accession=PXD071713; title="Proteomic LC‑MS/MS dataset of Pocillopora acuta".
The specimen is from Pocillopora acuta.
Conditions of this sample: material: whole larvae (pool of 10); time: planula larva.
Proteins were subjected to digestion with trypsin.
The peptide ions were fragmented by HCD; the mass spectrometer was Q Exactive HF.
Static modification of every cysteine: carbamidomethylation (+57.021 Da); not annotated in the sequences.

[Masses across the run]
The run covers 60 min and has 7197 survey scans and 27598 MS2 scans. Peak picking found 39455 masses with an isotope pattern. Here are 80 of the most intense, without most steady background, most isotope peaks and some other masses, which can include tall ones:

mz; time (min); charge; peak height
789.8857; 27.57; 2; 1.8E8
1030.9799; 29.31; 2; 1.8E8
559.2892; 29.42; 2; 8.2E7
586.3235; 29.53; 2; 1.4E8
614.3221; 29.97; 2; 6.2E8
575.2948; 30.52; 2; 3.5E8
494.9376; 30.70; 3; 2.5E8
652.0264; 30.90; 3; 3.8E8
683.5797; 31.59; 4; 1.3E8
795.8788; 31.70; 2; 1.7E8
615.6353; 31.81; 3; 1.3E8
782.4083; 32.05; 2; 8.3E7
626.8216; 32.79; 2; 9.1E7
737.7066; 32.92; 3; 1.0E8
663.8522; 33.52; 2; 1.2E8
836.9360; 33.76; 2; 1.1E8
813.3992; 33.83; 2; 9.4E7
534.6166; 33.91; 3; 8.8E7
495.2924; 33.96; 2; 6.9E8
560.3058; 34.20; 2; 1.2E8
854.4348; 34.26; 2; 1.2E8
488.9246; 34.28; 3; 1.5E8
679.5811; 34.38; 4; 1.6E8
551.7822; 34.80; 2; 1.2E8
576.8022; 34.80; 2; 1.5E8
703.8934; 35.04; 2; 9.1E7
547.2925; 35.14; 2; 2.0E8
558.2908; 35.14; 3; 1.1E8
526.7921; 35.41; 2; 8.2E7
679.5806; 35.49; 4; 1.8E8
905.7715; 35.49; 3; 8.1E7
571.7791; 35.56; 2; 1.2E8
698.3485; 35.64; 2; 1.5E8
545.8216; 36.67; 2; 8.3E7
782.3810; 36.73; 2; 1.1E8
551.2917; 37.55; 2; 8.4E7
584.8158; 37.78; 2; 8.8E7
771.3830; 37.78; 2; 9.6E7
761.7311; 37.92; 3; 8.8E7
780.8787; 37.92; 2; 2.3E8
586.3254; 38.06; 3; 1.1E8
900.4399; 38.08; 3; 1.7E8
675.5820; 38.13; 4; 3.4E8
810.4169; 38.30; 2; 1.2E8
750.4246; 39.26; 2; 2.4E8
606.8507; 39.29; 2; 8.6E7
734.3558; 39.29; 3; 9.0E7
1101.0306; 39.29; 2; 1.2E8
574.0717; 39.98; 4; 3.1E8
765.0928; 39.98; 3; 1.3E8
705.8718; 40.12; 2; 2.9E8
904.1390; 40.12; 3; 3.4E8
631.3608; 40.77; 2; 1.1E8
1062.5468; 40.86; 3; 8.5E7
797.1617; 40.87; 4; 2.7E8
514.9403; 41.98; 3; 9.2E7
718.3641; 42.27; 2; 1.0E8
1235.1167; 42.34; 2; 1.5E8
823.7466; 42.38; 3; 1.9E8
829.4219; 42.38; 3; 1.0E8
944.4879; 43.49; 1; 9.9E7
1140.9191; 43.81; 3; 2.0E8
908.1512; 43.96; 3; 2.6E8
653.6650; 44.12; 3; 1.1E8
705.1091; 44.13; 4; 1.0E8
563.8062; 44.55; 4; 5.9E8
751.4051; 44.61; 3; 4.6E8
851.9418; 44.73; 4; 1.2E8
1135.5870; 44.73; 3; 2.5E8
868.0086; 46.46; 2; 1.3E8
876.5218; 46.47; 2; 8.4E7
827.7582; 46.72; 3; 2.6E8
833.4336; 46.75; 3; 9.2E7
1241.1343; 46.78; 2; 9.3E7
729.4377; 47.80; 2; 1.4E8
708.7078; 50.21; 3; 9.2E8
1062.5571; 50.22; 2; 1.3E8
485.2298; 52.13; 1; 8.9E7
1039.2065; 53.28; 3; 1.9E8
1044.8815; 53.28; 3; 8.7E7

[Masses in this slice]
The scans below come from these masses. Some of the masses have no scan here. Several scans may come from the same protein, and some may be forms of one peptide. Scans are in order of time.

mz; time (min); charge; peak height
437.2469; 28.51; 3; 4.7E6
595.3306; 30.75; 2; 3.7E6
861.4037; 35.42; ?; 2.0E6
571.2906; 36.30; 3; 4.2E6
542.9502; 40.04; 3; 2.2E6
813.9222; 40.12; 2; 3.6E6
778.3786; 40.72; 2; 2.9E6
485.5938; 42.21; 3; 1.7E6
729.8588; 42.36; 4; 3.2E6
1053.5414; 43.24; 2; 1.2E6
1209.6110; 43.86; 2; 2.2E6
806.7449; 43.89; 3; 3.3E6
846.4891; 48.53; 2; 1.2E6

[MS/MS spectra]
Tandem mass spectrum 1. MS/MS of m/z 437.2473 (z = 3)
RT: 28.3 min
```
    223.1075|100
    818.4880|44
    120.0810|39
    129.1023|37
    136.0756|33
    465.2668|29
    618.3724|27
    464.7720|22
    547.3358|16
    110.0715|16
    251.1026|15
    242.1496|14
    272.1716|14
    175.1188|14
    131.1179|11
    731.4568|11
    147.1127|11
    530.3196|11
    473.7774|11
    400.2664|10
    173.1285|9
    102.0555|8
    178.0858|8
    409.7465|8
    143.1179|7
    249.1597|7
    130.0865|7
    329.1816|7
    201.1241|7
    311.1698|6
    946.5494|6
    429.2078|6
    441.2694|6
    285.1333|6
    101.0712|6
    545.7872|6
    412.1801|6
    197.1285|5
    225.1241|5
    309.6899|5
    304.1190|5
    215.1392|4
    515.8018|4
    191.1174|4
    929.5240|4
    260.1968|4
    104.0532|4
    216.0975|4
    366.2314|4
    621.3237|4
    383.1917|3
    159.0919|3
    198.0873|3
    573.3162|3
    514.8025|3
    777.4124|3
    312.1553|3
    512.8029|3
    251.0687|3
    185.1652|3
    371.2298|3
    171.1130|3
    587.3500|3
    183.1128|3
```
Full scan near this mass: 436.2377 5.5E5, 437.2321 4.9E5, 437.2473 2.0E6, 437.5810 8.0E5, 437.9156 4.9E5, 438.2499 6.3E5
Hits:
  SYIQSLAFKPR (firm, 99%)
Marked peaks:
```
    223.1075|100 a2
    818.4880|44 y7
    120.0810|39 imm. F
    129.1023|37 unknown
    136.0756|33 imm. Y
    465.2668|29 y8-NH3²⁺
    618.3724|27 y5
    464.7720|22 y8-H2O²⁺
    547.3358|16 y4
    110.0715|16 unknown
    251.1026|15 b2
    242.1496|14 int. IQ
    272.1716|14 y2
    175.1188|14 y1
    131.1179|11 unknown
    731.4568|11 y6
    147.1127|11 unknown
    530.3196|11 y9²⁺
    473.7774|11 y8²⁺
    400.2664|10 y3
    173.1285|9 int. SL-CO
    102.0555|8 unknown
    178.0858|8 unknown
    409.7465|8 y7²⁺
    143.1179|7 unknown
    249.1597|7 unknown
    130.0865|7 unknown
    329.1816|7 int. IQS
    201.1241|7 int. SL
    311.1698|6 int. IQS-H2O
    946.5494|6 y8
    429.2078|6 unknown
    441.2694|6 unknown
    285.1333|6 unknown
    101.0712|6 imm. Q
    545.7872|6 unknown
    412.1801|6 unknown
    197.1285|5 unknown
    225.1241|5 unknown
    309.6899|5 y5²⁺
    304.1190|5 unknown
    215.1392|4 unknown
    515.8018|4 unknown
    191.1174|4 unknown
    929.5240|4 y8-NH3
    260.1968|4 unknown
    104.0532|4 unknown
    216.0975|4 int. QS
    366.2314|4 y6²⁺
    621.3237|4 unknown
    383.1917|3 unknown
    159.0919|3 unknown
    198.0873|3 int. QS-H2O
    573.3162|3 unknown
    514.8025|3 unknown
    777.4124|3 unknown
    312.1553|3 unknown
    512.8029|3 unknown
    251.0687|3 unknown
    185.1652|3 unknown
    371.2298|3 unknown
    171.1130|3 unknown
    587.3500|3 unknown
    183.1128|3 int. SL-H2O
```

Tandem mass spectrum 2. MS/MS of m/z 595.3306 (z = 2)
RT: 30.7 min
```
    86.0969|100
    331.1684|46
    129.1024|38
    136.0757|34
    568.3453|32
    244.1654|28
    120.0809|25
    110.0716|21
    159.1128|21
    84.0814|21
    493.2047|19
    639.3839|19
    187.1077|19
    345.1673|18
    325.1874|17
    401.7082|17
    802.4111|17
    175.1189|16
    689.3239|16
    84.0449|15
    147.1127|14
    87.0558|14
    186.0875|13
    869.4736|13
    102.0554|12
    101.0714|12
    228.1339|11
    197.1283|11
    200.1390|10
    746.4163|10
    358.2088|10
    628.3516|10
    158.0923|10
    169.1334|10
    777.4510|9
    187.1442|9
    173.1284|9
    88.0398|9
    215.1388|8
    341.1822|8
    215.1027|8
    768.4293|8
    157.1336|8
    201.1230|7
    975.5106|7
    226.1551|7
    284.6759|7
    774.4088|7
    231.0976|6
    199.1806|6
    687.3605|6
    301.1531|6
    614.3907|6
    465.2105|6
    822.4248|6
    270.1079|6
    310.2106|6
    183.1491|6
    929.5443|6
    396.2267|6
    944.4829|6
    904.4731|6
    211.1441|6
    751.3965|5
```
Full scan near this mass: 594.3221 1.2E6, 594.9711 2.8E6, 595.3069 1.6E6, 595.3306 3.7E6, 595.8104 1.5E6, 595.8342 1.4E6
Hits:
  NANLYISGLPK (firm, 99%)
Marked peaks:
```
    86.0969|100 imm. L/I
    331.1684|46 unknown
    129.1024|38 y1-H2O
    136.0757|34 imm. Y
    568.3453|32 unknown
    244.1654|28 y2
    120.0809|25 unknown
    110.0716|21 unknown
    159.1128|21 unknown
    84.0814|21 imm. K-NH3
    493.2047|19 unknown
    639.3839|19 unknown
    187.1077|19 unknown
    345.1673|18 unknown
    325.1874|17 unknown
    401.7082|17 unknown
    802.4111|17 unknown
    175.1189|16 unknown
    689.3239|16 unknown
    84.0449|15 unknown
    147.1127|14 y1
    87.0558|14 a1
    186.0875|13 b2
    869.4736|13 unknown
    102.0554|12 unknown
    101.0714|12 unknown
    228.1339|11 unknown
    197.1283|11 unknown
    200.1390|10 unknown
    746.4163|10 unknown
    358.2088|10 unknown
    628.3516|10 unknown
    158.0923|10 a2
    169.1334|10 unknown
    777.4510|9 y7
    187.1442|9 unknown
    173.1284|9 unknown
    88.0398|9 unknown
    215.1388|8 unknown
    341.1822|8 unknown
    215.1027|8 unknown
    768.4293|8 unknown
    157.1336|8 unknown
    201.1230|7 unknown
    975.5106|7 unknown
    226.1551|7 y2-H2O
    284.6759|7 unknown
    774.4088|7 unknown
    231.0976|6 unknown
    199.1806|6 unknown
    687.3605|6 unknown
    301.1531|6 unknown
    614.3907|6 y6
    465.2105|6 unknown
    822.4248|6 unknown
    270.1079|6 unknown
    310.2106|6 unknown
    183.1491|6 unknown
    929.5443|6 unknown
    396.2267|6 unknown
    944.4829|6 unknown
    904.4731|6 unknown
    211.1441|6 unknown
    751.3965|5 unknown
```

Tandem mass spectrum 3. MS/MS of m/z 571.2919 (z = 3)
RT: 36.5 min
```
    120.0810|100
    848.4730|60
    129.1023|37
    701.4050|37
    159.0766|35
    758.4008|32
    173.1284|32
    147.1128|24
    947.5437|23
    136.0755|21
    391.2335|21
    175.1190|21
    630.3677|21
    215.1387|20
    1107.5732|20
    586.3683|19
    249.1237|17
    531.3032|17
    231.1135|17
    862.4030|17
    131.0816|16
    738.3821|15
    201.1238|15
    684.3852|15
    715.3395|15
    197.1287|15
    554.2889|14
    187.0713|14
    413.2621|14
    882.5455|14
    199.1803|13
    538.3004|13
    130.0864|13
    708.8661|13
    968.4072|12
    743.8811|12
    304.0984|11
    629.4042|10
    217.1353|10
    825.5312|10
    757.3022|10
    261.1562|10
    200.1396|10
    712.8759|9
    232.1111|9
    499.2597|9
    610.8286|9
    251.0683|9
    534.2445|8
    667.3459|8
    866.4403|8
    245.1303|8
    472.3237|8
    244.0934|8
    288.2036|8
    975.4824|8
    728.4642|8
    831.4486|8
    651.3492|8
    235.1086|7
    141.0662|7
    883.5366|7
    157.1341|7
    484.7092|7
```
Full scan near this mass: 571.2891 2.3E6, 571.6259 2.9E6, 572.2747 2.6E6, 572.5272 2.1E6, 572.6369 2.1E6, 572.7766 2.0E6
Hits:
  TGEGFLCVFAVNNKR (firm, 99%)
Marked peaks:
```
    120.0810|100 imm. F
    848.4730|60 y7
    129.1023|37 unknown
    701.4050|37 y6
    159.0766|35 b2
    758.4008|32 unknown
    173.1284|32 unknown
    147.1128|24 unknown
    947.5437|23 y8
    136.0755|21 unknown
    391.2335|21 unknown
    175.1190|21 y1
    630.3677|21 y5
    215.1387|20 unknown
    1107.5732|20 y9
    586.3683|19 unknown
    249.1237|17 unknown
    531.3032|17 y4
    231.1135|17 unknown
    862.4030|17 unknown
    131.0816|16 a2
    738.3821|15 unknown
    201.1238|15 unknown
    684.3852|15 y6-NH3
    715.3395|15 unknown
    197.1287|15 unknown
    554.2889|14 y9²⁺
    187.0713|14 unknown
    413.2621|14 unknown
    882.5455|14 unknown
    199.1803|13 unknown
    538.3004|13 unknown
    130.0864|13 unknown
    708.8661|13 unknown
    968.4072|12 unknown
    743.8811|12 unknown
    304.0984|11 unknown
    629.4042|10 unknown
    217.1353|10 unknown
    825.5312|10 unknown
    757.3022|10 unknown
    261.1562|10 unknown
    200.1396|10 unknown
    712.8759|9 y12²⁺
    232.1111|9 unknown
    499.2597|9 unknown
    610.8286|9 y10²⁺
    251.0683|9 unknown
    534.2445|8 unknown
    667.3459|8 unknown
    866.4403|8 unknown
    245.1303|8 unknown
    472.3237|8 unknown
    244.0934|8 int. GEG
    288.2036|8 unknown
    975.4824|8 unknown
    728.4642|8 unknown
    831.4486|8 y7-NH3
    651.3492|8 unknown
    235.1086|7 unknown
    141.0662|7 b2-H2O
    883.5366|7 unknown
    157.1341|7 unknown
    484.7092|7 unknown
```

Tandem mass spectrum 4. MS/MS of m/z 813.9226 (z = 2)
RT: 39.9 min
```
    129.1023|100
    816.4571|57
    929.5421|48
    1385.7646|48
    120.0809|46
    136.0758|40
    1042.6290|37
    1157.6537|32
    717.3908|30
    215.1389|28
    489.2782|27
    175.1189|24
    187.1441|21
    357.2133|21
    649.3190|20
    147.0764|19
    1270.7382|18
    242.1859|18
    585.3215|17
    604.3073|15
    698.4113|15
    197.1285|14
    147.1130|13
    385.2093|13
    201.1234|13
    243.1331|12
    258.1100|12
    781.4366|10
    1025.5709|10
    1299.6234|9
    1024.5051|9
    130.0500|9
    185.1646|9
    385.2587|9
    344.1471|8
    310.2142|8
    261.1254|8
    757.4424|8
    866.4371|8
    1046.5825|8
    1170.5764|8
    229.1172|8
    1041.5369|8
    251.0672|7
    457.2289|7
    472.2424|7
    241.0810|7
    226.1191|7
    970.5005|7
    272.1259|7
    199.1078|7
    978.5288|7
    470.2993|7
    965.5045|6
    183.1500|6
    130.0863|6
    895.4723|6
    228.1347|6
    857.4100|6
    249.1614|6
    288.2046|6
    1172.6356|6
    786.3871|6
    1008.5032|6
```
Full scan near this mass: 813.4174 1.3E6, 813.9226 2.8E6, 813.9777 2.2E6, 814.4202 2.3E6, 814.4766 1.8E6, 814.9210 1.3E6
Hits:
  ITIEEALAHPYLEQ (firm, 99%)
Marked peaks:
```
    129.1023|100 unknown
    816.4571|57 unknown
    929.5421|48 unknown
    1385.7646|48 unknown
    120.0809|46 unknown
    136.0758|40 imm. Y
    1042.6290|37 unknown
    1157.6537|32 unknown
    717.3908|30 unknown
    215.1389|28 b2
    489.2782|27 unknown
    175.1189|24 unknown
    187.1441|21 a2
    357.2133|21 unknown
    649.3190|20 y5
    147.0764|19 y1
    1270.7382|18 unknown
    242.1859|18 unknown
    585.3215|17 unknown
    604.3073|15 unknown
    698.4113|15 unknown
    197.1285|14 b2-H2O
    147.1130|13 unknown
    385.2093|13 int. EALA
    201.1234|13 unknown
    243.1331|12 unknown
    258.1100|12 y2-H2O
    781.4366|10 unknown
    1025.5709|10 unknown
    1299.6234|9 y11
    1024.5051|9 y9-NH3
    130.0500|9 y1-NH3
    185.1646|9 unknown
    385.2587|9 unknown
    344.1471|8 unknown
    310.2142|8 b3-H2O
    261.1254|8 unknown
    757.4424|8 unknown
    866.4371|8 unknown
    1046.5825|8 unknown
    1170.5764|8 y10
    229.1172|8 unknown
    1041.5369|8 y9
    251.0672|7 unknown
    457.2289|7 unknown
    472.2424|7 unknown
    241.0810|7 unknown
    226.1191|7 unknown
    970.5005|7 y8
    272.1259|7 unknown
    199.1078|7 unknown
    978.5288|7 b9
    470.2993|7 unknown
    965.5045|6 unknown
    183.1500|6 unknown
    130.0863|6 unknown
    895.4723|6 unknown
    228.1347|6 unknown
    857.4100|6 y7
    249.1614|6 unknown
    288.2046|6 unknown
    1172.6356|6 unknown
    786.3871|6 unknown
    1008.5032|6 unknown
```

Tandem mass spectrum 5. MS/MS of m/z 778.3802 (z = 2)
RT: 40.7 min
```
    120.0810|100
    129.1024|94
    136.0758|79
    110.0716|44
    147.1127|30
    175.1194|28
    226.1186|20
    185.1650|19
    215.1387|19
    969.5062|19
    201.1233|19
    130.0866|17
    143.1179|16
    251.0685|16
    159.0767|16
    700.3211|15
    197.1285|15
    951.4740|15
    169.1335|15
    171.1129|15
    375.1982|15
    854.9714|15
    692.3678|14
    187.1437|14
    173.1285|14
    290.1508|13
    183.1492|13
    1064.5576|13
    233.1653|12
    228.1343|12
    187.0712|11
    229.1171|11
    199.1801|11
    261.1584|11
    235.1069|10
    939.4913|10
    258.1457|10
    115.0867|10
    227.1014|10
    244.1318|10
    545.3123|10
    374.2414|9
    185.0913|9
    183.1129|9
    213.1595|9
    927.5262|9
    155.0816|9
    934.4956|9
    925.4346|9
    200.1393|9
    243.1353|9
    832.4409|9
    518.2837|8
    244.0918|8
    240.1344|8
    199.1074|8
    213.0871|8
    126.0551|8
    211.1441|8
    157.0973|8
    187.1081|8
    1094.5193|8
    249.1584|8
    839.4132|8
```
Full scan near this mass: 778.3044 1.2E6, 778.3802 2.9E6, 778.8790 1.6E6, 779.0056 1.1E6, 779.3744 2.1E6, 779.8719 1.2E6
Compared with scan 3, the neutral mass is about 156.11 Da lighter. The peaks in common include scan 3's b2. Shifted by that mass: scan 3's y4 to 375.20 (y3 here), y7 to 692.37 (y6 here), y9 to 951.47 (y8 here).
Hits:
  TGEGFLCVFAVNNK (firm, 99%)
Marked peaks:
```
    120.0810|100 imm. F
    129.1024|94 y1-H2O
    136.0758|79 unknown
    110.0716|44 unknown
    147.1127|30 y1
    175.1194|28 unknown
    226.1186|20 unknown
    185.1650|19 unknown
    215.1387|19 unknown
    969.5062|19 unknown
    201.1233|19 unknown
    130.0866|17 y1-NH3
    143.1179|16 unknown
    251.0685|16 unknown
    159.0767|16 b2
    700.3211|15 unknown
    197.1285|15 unknown
    951.4740|15 y8
    169.1335|15 unknown
    171.1129|15 unknown
    375.1982|15 y3
    854.9714|15 unknown
    692.3678|14 y6
    187.1437|14 unknown
    173.1285|14 unknown
    290.1508|13 unknown
    183.1492|13 unknown
    1064.5576|13 y9
    233.1653|12 unknown
    228.1343|12 unknown
    187.0712|11 unknown
    229.1171|11 unknown
    199.1801|11 unknown
    261.1584|11 y2
    235.1069|10 unknown
    939.4913|10 unknown
    258.1457|10 unknown
    115.0867|10 unknown
    227.1014|10 unknown
    244.1318|10 y2-NH3
    545.3123|10 y5
    374.2414|9 unknown
    185.0913|9 unknown
    183.1129|9 unknown
    213.1595|9 unknown
    927.5262|9 unknown
    155.0816|9 unknown
    934.4956|9 unknown
    925.4346|9 unknown
    200.1393|9 unknown
    243.1353|9 unknown
    832.4409|9 unknown
    518.2837|8 unknown
    244.0918|8 int. GEG
    240.1344|8 unknown
    199.1074|8 unknown
    213.0871|8 unknown
    126.0551|8 unknown
    211.1441|8 unknown
    157.0973|8 unknown
    187.1081|8 unknown
    1094.5193|8 unknown
    249.1584|8 unknown
    839.4132|8 unknown
```

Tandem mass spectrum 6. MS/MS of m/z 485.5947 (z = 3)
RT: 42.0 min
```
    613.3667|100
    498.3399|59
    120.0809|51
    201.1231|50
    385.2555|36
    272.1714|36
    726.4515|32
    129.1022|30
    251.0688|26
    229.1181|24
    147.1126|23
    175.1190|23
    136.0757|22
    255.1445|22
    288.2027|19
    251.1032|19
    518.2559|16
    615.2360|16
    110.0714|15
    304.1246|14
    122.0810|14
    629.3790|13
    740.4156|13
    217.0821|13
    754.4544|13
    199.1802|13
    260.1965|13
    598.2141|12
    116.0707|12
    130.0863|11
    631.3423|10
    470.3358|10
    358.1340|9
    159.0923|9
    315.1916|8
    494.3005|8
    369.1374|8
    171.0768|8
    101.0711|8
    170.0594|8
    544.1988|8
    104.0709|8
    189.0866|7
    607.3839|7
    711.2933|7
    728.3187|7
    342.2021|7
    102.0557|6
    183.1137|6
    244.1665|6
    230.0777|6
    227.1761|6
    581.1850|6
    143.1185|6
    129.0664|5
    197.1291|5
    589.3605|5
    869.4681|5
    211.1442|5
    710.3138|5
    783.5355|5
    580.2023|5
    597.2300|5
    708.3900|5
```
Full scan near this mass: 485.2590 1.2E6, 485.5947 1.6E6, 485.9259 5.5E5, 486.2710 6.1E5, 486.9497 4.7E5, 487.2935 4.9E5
Hits: not identified

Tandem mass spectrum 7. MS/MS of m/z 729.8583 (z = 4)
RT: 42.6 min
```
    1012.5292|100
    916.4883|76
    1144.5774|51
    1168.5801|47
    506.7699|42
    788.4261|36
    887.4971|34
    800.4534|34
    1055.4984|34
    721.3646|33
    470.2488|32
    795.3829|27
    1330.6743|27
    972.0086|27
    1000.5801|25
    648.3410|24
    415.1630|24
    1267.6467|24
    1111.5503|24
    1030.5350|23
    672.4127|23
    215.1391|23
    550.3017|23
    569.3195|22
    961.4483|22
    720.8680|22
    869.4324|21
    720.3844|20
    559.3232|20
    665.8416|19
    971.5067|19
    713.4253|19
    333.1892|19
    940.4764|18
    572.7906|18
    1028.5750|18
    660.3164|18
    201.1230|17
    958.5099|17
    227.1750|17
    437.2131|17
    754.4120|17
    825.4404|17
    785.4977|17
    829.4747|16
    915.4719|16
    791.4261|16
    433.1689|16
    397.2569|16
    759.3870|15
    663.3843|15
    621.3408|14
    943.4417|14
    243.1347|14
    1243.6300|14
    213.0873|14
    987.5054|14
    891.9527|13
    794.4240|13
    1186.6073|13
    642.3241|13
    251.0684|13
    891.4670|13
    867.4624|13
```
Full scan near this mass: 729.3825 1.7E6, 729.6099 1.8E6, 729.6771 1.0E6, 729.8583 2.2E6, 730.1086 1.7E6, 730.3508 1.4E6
Hits:
  IEGHIIGFDEYM[+15.9949]NLVLDDAEEVHLK with an M+1 precursor (good, 90%)
  IEGHIIGFDEYM[+15.9949]N[+0.9840]LVLDDAEEVHLK (speculative, 5%)
Marked peaks under the best match:
```
    1012.5292|100 unknown
    916.4883|76 unknown
    1144.5774|51 unknown
    1168.5801|47 y10
    506.7699|42 unknown
    788.4261|36 unknown
    887.4971|34 unknown
    800.4534|34 unknown
    1055.4984|34 y9
    721.3646|33 unknown
    470.2488|32 unknown
    795.3829|27 unknown
    1330.6743|27 unknown
    972.0086|27 unknown
    1000.5801|25 unknown
    648.3410|24 unknown
    415.1630|24 unknown
    1267.6467|24 y11
    1111.5503|24 b10
    1030.5350|23 unknown
    672.4127|23 unknown
    215.1391|23 a2
    550.3017|23 b5
    569.3195|22 unknown
    961.4483|22 unknown
    720.8680|22 unknown
    869.4324|21 unknown
    720.3844|20 unknown
    559.3232|20 unknown
    665.8416|19 unknown
    971.5067|19 unknown
    713.4253|19 unknown
    333.1892|19 unknown
    940.4764|18 y8
    572.7906|18 unknown
    1028.5750|18 unknown
    660.3164|18 unknown
    201.1230|17 unknown
    958.5099|17 unknown
    227.1750|17 unknown
    437.2131|17 b4
    754.4120|17 y6
    825.4404|17 y7
    785.4977|17 unknown
    829.4747|16 unknown
    915.4719|16 unknown
    791.4261|16 unknown
    433.1689|16 unknown
    397.2569|16 y3
    759.3870|15 unknown
    663.3843|15 b6
    621.3408|14 unknown
    943.4417|14 unknown
    243.1347|14 b2
    1243.6300|14 unknown
    213.0873|14 unknown
    987.5054|14 unknown
    891.9527|13 unknown
    794.4240|13 unknown
    1186.6073|13 unknown
    642.3241|13 unknown
    251.0684|13 unknown
    891.4670|13 unknown
    867.4624|13 b8
```

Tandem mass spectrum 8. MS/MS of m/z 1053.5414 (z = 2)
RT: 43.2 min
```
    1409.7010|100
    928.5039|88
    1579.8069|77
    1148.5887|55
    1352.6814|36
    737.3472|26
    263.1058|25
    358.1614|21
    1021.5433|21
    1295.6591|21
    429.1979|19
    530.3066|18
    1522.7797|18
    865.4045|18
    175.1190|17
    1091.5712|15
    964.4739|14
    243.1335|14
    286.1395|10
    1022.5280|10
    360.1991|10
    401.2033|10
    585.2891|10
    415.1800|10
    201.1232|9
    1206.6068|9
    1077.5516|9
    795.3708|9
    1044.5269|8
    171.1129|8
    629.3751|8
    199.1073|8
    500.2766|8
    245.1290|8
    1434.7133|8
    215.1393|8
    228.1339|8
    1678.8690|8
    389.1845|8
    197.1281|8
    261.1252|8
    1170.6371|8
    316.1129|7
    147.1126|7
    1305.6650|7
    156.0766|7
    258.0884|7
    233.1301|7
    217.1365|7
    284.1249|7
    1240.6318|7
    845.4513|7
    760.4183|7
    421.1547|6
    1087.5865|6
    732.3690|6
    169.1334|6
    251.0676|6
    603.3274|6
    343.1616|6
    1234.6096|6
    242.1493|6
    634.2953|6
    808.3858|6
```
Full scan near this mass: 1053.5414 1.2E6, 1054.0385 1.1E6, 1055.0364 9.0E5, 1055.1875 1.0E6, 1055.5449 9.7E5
Hits:
  GIASPFVEVEIVGAPYDNTK (good, 90%)
Marked peaks:
```
    1409.7010|100 unknown
    928.5039|88 unknown
    1579.8069|77 unknown
    1148.5887|55 unknown
    1352.6814|36 unknown
    737.3472|26 y6
    263.1058|25 unknown
    358.1614|21 unknown
    1021.5433|21 unknown
    1295.6591|21 unknown
    429.1979|19 unknown
    530.3066|18 unknown
    1522.7797|18 unknown
    865.4045|18 y8
    175.1190|17 unknown
    1091.5712|15 unknown
    964.4739|14 y9
    243.1335|14 unknown
    286.1395|10 unknown
    1022.5280|10 unknown
    360.1991|10 unknown
    401.2033|10 unknown
    585.2891|10 unknown
    415.1800|10 unknown
    201.1232|9 unknown
    1206.6068|9 y11
    1077.5516|9 y10
    795.3708|9 unknown
    1044.5269|8 precursor-H2O²⁺
    171.1129|8 b2
    629.3751|8 unknown
    199.1073|8 unknown
    500.2766|8 unknown
    245.1290|8 unknown
    1434.7133|8 y13
    215.1393|8 unknown
    228.1339|8 unknown
    1678.8690|8 unknown
    389.1845|8 unknown
    197.1281|8 unknown
    261.1252|8 unknown
    1170.6371|8 unknown
    316.1129|7 unknown
    147.1126|7 y1
    1305.6650|7 y12
    156.0766|7 unknown
    258.0884|7 unknown
    233.1301|7 unknown
    217.1365|7 unknown
    284.1249|7 unknown
    1240.6318|7 unknown
    845.4513|7 unknown
    760.4183|7 unknown
    421.1547|6 unknown
    1087.5865|6 unknown
    732.3690|6 unknown
    169.1334|6 unknown
    251.0676|6 unknown
    603.3274|6 unknown
    343.1616|6 unknown
    1234.6096|6 unknown
    242.1493|6 b3
    634.2953|6 unknown
    808.3858|6 y7
```

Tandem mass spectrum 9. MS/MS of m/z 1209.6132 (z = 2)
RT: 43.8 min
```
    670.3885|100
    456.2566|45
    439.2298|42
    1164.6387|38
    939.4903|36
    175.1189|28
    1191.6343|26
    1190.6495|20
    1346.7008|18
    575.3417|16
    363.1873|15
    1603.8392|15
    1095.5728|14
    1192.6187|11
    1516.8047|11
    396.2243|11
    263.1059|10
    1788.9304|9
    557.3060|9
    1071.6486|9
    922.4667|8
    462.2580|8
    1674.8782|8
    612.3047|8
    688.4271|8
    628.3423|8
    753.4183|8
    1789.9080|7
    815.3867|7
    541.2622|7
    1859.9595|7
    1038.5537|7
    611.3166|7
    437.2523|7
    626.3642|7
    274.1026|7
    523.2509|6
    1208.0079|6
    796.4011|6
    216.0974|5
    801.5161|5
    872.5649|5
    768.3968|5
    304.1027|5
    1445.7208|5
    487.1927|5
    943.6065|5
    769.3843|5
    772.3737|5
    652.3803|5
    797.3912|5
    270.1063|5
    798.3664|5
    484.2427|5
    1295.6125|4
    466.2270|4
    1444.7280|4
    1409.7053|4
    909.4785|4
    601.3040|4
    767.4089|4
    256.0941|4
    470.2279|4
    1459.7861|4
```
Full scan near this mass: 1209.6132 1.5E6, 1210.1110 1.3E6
Hits:
  DGTITAANASGICDGAAALILVSEK (firm, 99%)
Marked peaks:
```
    670.3885|100 unknown
    456.2566|45 unknown
    439.2298|42 unknown
    1164.6387|38 unknown
    939.4903|36 unknown
    175.1189|28 unknown
    1191.6343|26 unknown
    1190.6495|20 unknown
    1346.7008|18 y13
    575.3417|16 y5
    363.1873|15 y3
    1603.8392|15 y16
    1095.5728|14 unknown
    1192.6187|11 unknown
    1516.8047|11 y15
    396.2243|11 unknown
    263.1059|10 unknown
    1788.9304|9 y18
    557.3060|9 unknown
    1071.6486|9 y11
    922.4667|8 unknown
    462.2580|8 y4
    1674.8782|8 y17
    612.3047|8 b7-H2O
    688.4271|8 y6
    628.3423|8 unknown
    753.4183|8 unknown
    1789.9080|7 unknown
    815.3867|7 b9
    541.2622|7 b6-H2O
    1859.9595|7 y19
    1038.5537|7 unknown
    611.3166|7 unknown
    437.2523|7 unknown
    626.3642|7 unknown
    274.1026|7 b3
    523.2509|6 unknown
    1208.0079|6 unknown
    796.4011|6 unknown
    216.0974|5 int. ASG
    801.5161|5 y7
    872.5649|5 unknown
    768.3968|5 unknown
    304.1027|5 unknown
    1445.7208|5 unknown
    487.1927|5 unknown
    943.6065|5 unknown
    769.3843|5 unknown
    772.3737|5 unknown
    652.3803|5 unknown
    797.3912|5 unknown
    270.1063|5 unknown
    798.3664|5 b9-NH3
    484.2427|5 unknown
    1295.6125|4 unknown
    466.2270|4 unknown
    1444.7280|4 unknown
    1409.7053|4 unknown
    909.4785|4 unknown
    601.3040|4 unknown
    767.4089|4 unknown
    256.0941|4 b3-H2O
    470.2279|4 b5-H2O
    1459.7861|4 y14
```

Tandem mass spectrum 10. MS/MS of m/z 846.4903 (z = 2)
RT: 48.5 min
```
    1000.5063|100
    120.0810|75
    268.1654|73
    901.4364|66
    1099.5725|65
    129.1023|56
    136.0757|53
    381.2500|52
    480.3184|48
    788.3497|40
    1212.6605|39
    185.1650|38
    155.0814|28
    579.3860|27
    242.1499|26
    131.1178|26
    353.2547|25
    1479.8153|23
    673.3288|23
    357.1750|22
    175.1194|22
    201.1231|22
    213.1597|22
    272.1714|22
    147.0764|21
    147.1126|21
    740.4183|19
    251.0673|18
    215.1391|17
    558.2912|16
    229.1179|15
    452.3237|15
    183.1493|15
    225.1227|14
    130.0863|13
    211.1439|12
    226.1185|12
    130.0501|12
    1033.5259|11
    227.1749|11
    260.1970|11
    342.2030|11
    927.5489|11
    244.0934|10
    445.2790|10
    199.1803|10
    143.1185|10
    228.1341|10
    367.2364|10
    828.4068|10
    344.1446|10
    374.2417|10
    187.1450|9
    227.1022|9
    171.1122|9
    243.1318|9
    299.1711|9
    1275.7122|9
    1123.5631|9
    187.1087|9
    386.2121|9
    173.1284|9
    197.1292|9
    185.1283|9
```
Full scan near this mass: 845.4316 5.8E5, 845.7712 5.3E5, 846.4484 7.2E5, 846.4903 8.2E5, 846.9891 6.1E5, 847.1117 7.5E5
Hits:
  VIPGLLVVLDDTANPR (firm, 99%)
Marked peaks:
```
    1000.5063|100 y9
    120.0810|75 unknown
    268.1654|73 int. IPG
    901.4364|66 y8
    1099.5725|65 y10
    129.1023|56 unknown
    136.0757|53 unknown
    381.2500|52 int. IPGL
    480.3184|48 b5
    788.3497|40 y7
    1212.6605|39 y11
    185.1650|38 a2
    155.0814|28 unknown
    579.3860|27 int. PGLLVV
    242.1499|26 unknown
    131.1178|26 unknown
    353.2547|25 unknown
    1479.8153|23 y14
    673.3288|23 y6
    357.1750|22 unknown
    175.1194|22 y1
    201.1231|22 unknown
    213.1597|22 b2
    272.1714|22 y2
    147.0764|21 unknown
    147.1126|21 unknown
    740.4183|19 y14²⁺
    251.0673|18 unknown
    215.1391|17 unknown
    558.2912|16 y5
    229.1179|15 unknown
    452.3237|15 a5
    183.1493|15 unknown
    225.1227|14 unknown
    130.0863|13 unknown
    211.1439|12 unknown
    226.1185|12 unknown
    130.0501|12 unknown
    1033.5259|11 unknown
    227.1749|11 unknown
    260.1970|11 unknown
    342.2030|11 unknown
    927.5489|11 unknown
    244.0934|10 unknown
    445.2790|10 unknown
    199.1803|10 unknown
    143.1185|10 unknown
    228.1341|10 unknown
    367.2364|10 b4
    828.4068|10 unknown
    344.1446|10 int. LDD
    374.2417|10 unknown
    187.1450|9 unknown
    227.1022|9 unknown
    171.1122|9 unknown
    243.1318|9 unknown
    299.1711|9 unknown
    1275.7122|9 unknown
    1123.5631|9 unknown
    187.1087|9 unknown
    386.2121|9 y3
    173.1284|9 unknown
    197.1292|9 unknown
    185.1283|9 unknown
```

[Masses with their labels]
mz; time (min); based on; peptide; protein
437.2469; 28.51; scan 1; SYIQSLAFKPR; Mitogen-activated protein kinase (A0A3M6TX07)
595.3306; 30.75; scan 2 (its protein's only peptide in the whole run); NANLYISGLPK; RRM domain-containing protein (A0A3M6TIJ4) (rests on one peptide)
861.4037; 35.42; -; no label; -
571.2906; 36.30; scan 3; TGEGFLCVFAVNNKR; small monomeric GTPase (A0A3M6UEM1)
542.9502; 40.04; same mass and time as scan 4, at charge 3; ITIEEALAHPYLEQ; Mitogen-activated protein kinase (A0A3M6TX07)
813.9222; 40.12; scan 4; ITIEEALAHPYLEQ; Mitogen-activated protein kinase (A0A3M6TX07)
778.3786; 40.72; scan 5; TGEGFLCVFAVNNK; small monomeric GTPase (A0A3M6UEM1)
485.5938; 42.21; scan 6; no label; -
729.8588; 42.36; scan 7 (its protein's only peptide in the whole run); IEGHIIGFDEYM[+15.9949]NLVLDDAEEVHLK with an M+1 precursor; Small nuclear ribonucleoprotein E (A0AAU9W7M2) (rests on one peptide)
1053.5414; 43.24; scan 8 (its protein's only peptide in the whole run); GIASPFVEVEIVGAPYDNTK; Phosphoinositide phospholipase C (A0A3M6TDI6) (rests on one peptide)
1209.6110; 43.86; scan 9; DGTITAANASGICDGAAALILVSEK; Uncharacterized protein (A0A3M6UYN5)
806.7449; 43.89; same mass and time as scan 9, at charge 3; DGTITAANASGICDGAAALILVSEK; Uncharacterized protein (A0A3M6UYN5)
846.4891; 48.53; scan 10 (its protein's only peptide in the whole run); VIPGLLVVLDDTANPR; TOG domain-containing protein (A0A3M6TL61) (rests on one peptide)

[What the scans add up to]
- Scans 1 and 4: 2 peptides of Mitogen-activated protein kinase (pdam_00020223, A0A3M6TX07, Pocillopora damicornis). These scans cover residues 290-300 and 330-343 of its 396 residues.
- Scans 3 and 5: 2 peptides of small monomeric GTPase (pdam_00015181, A0A3M6UEM1, Pocillopora damicornis). These scans cover residues 74-88 of its 183 residues.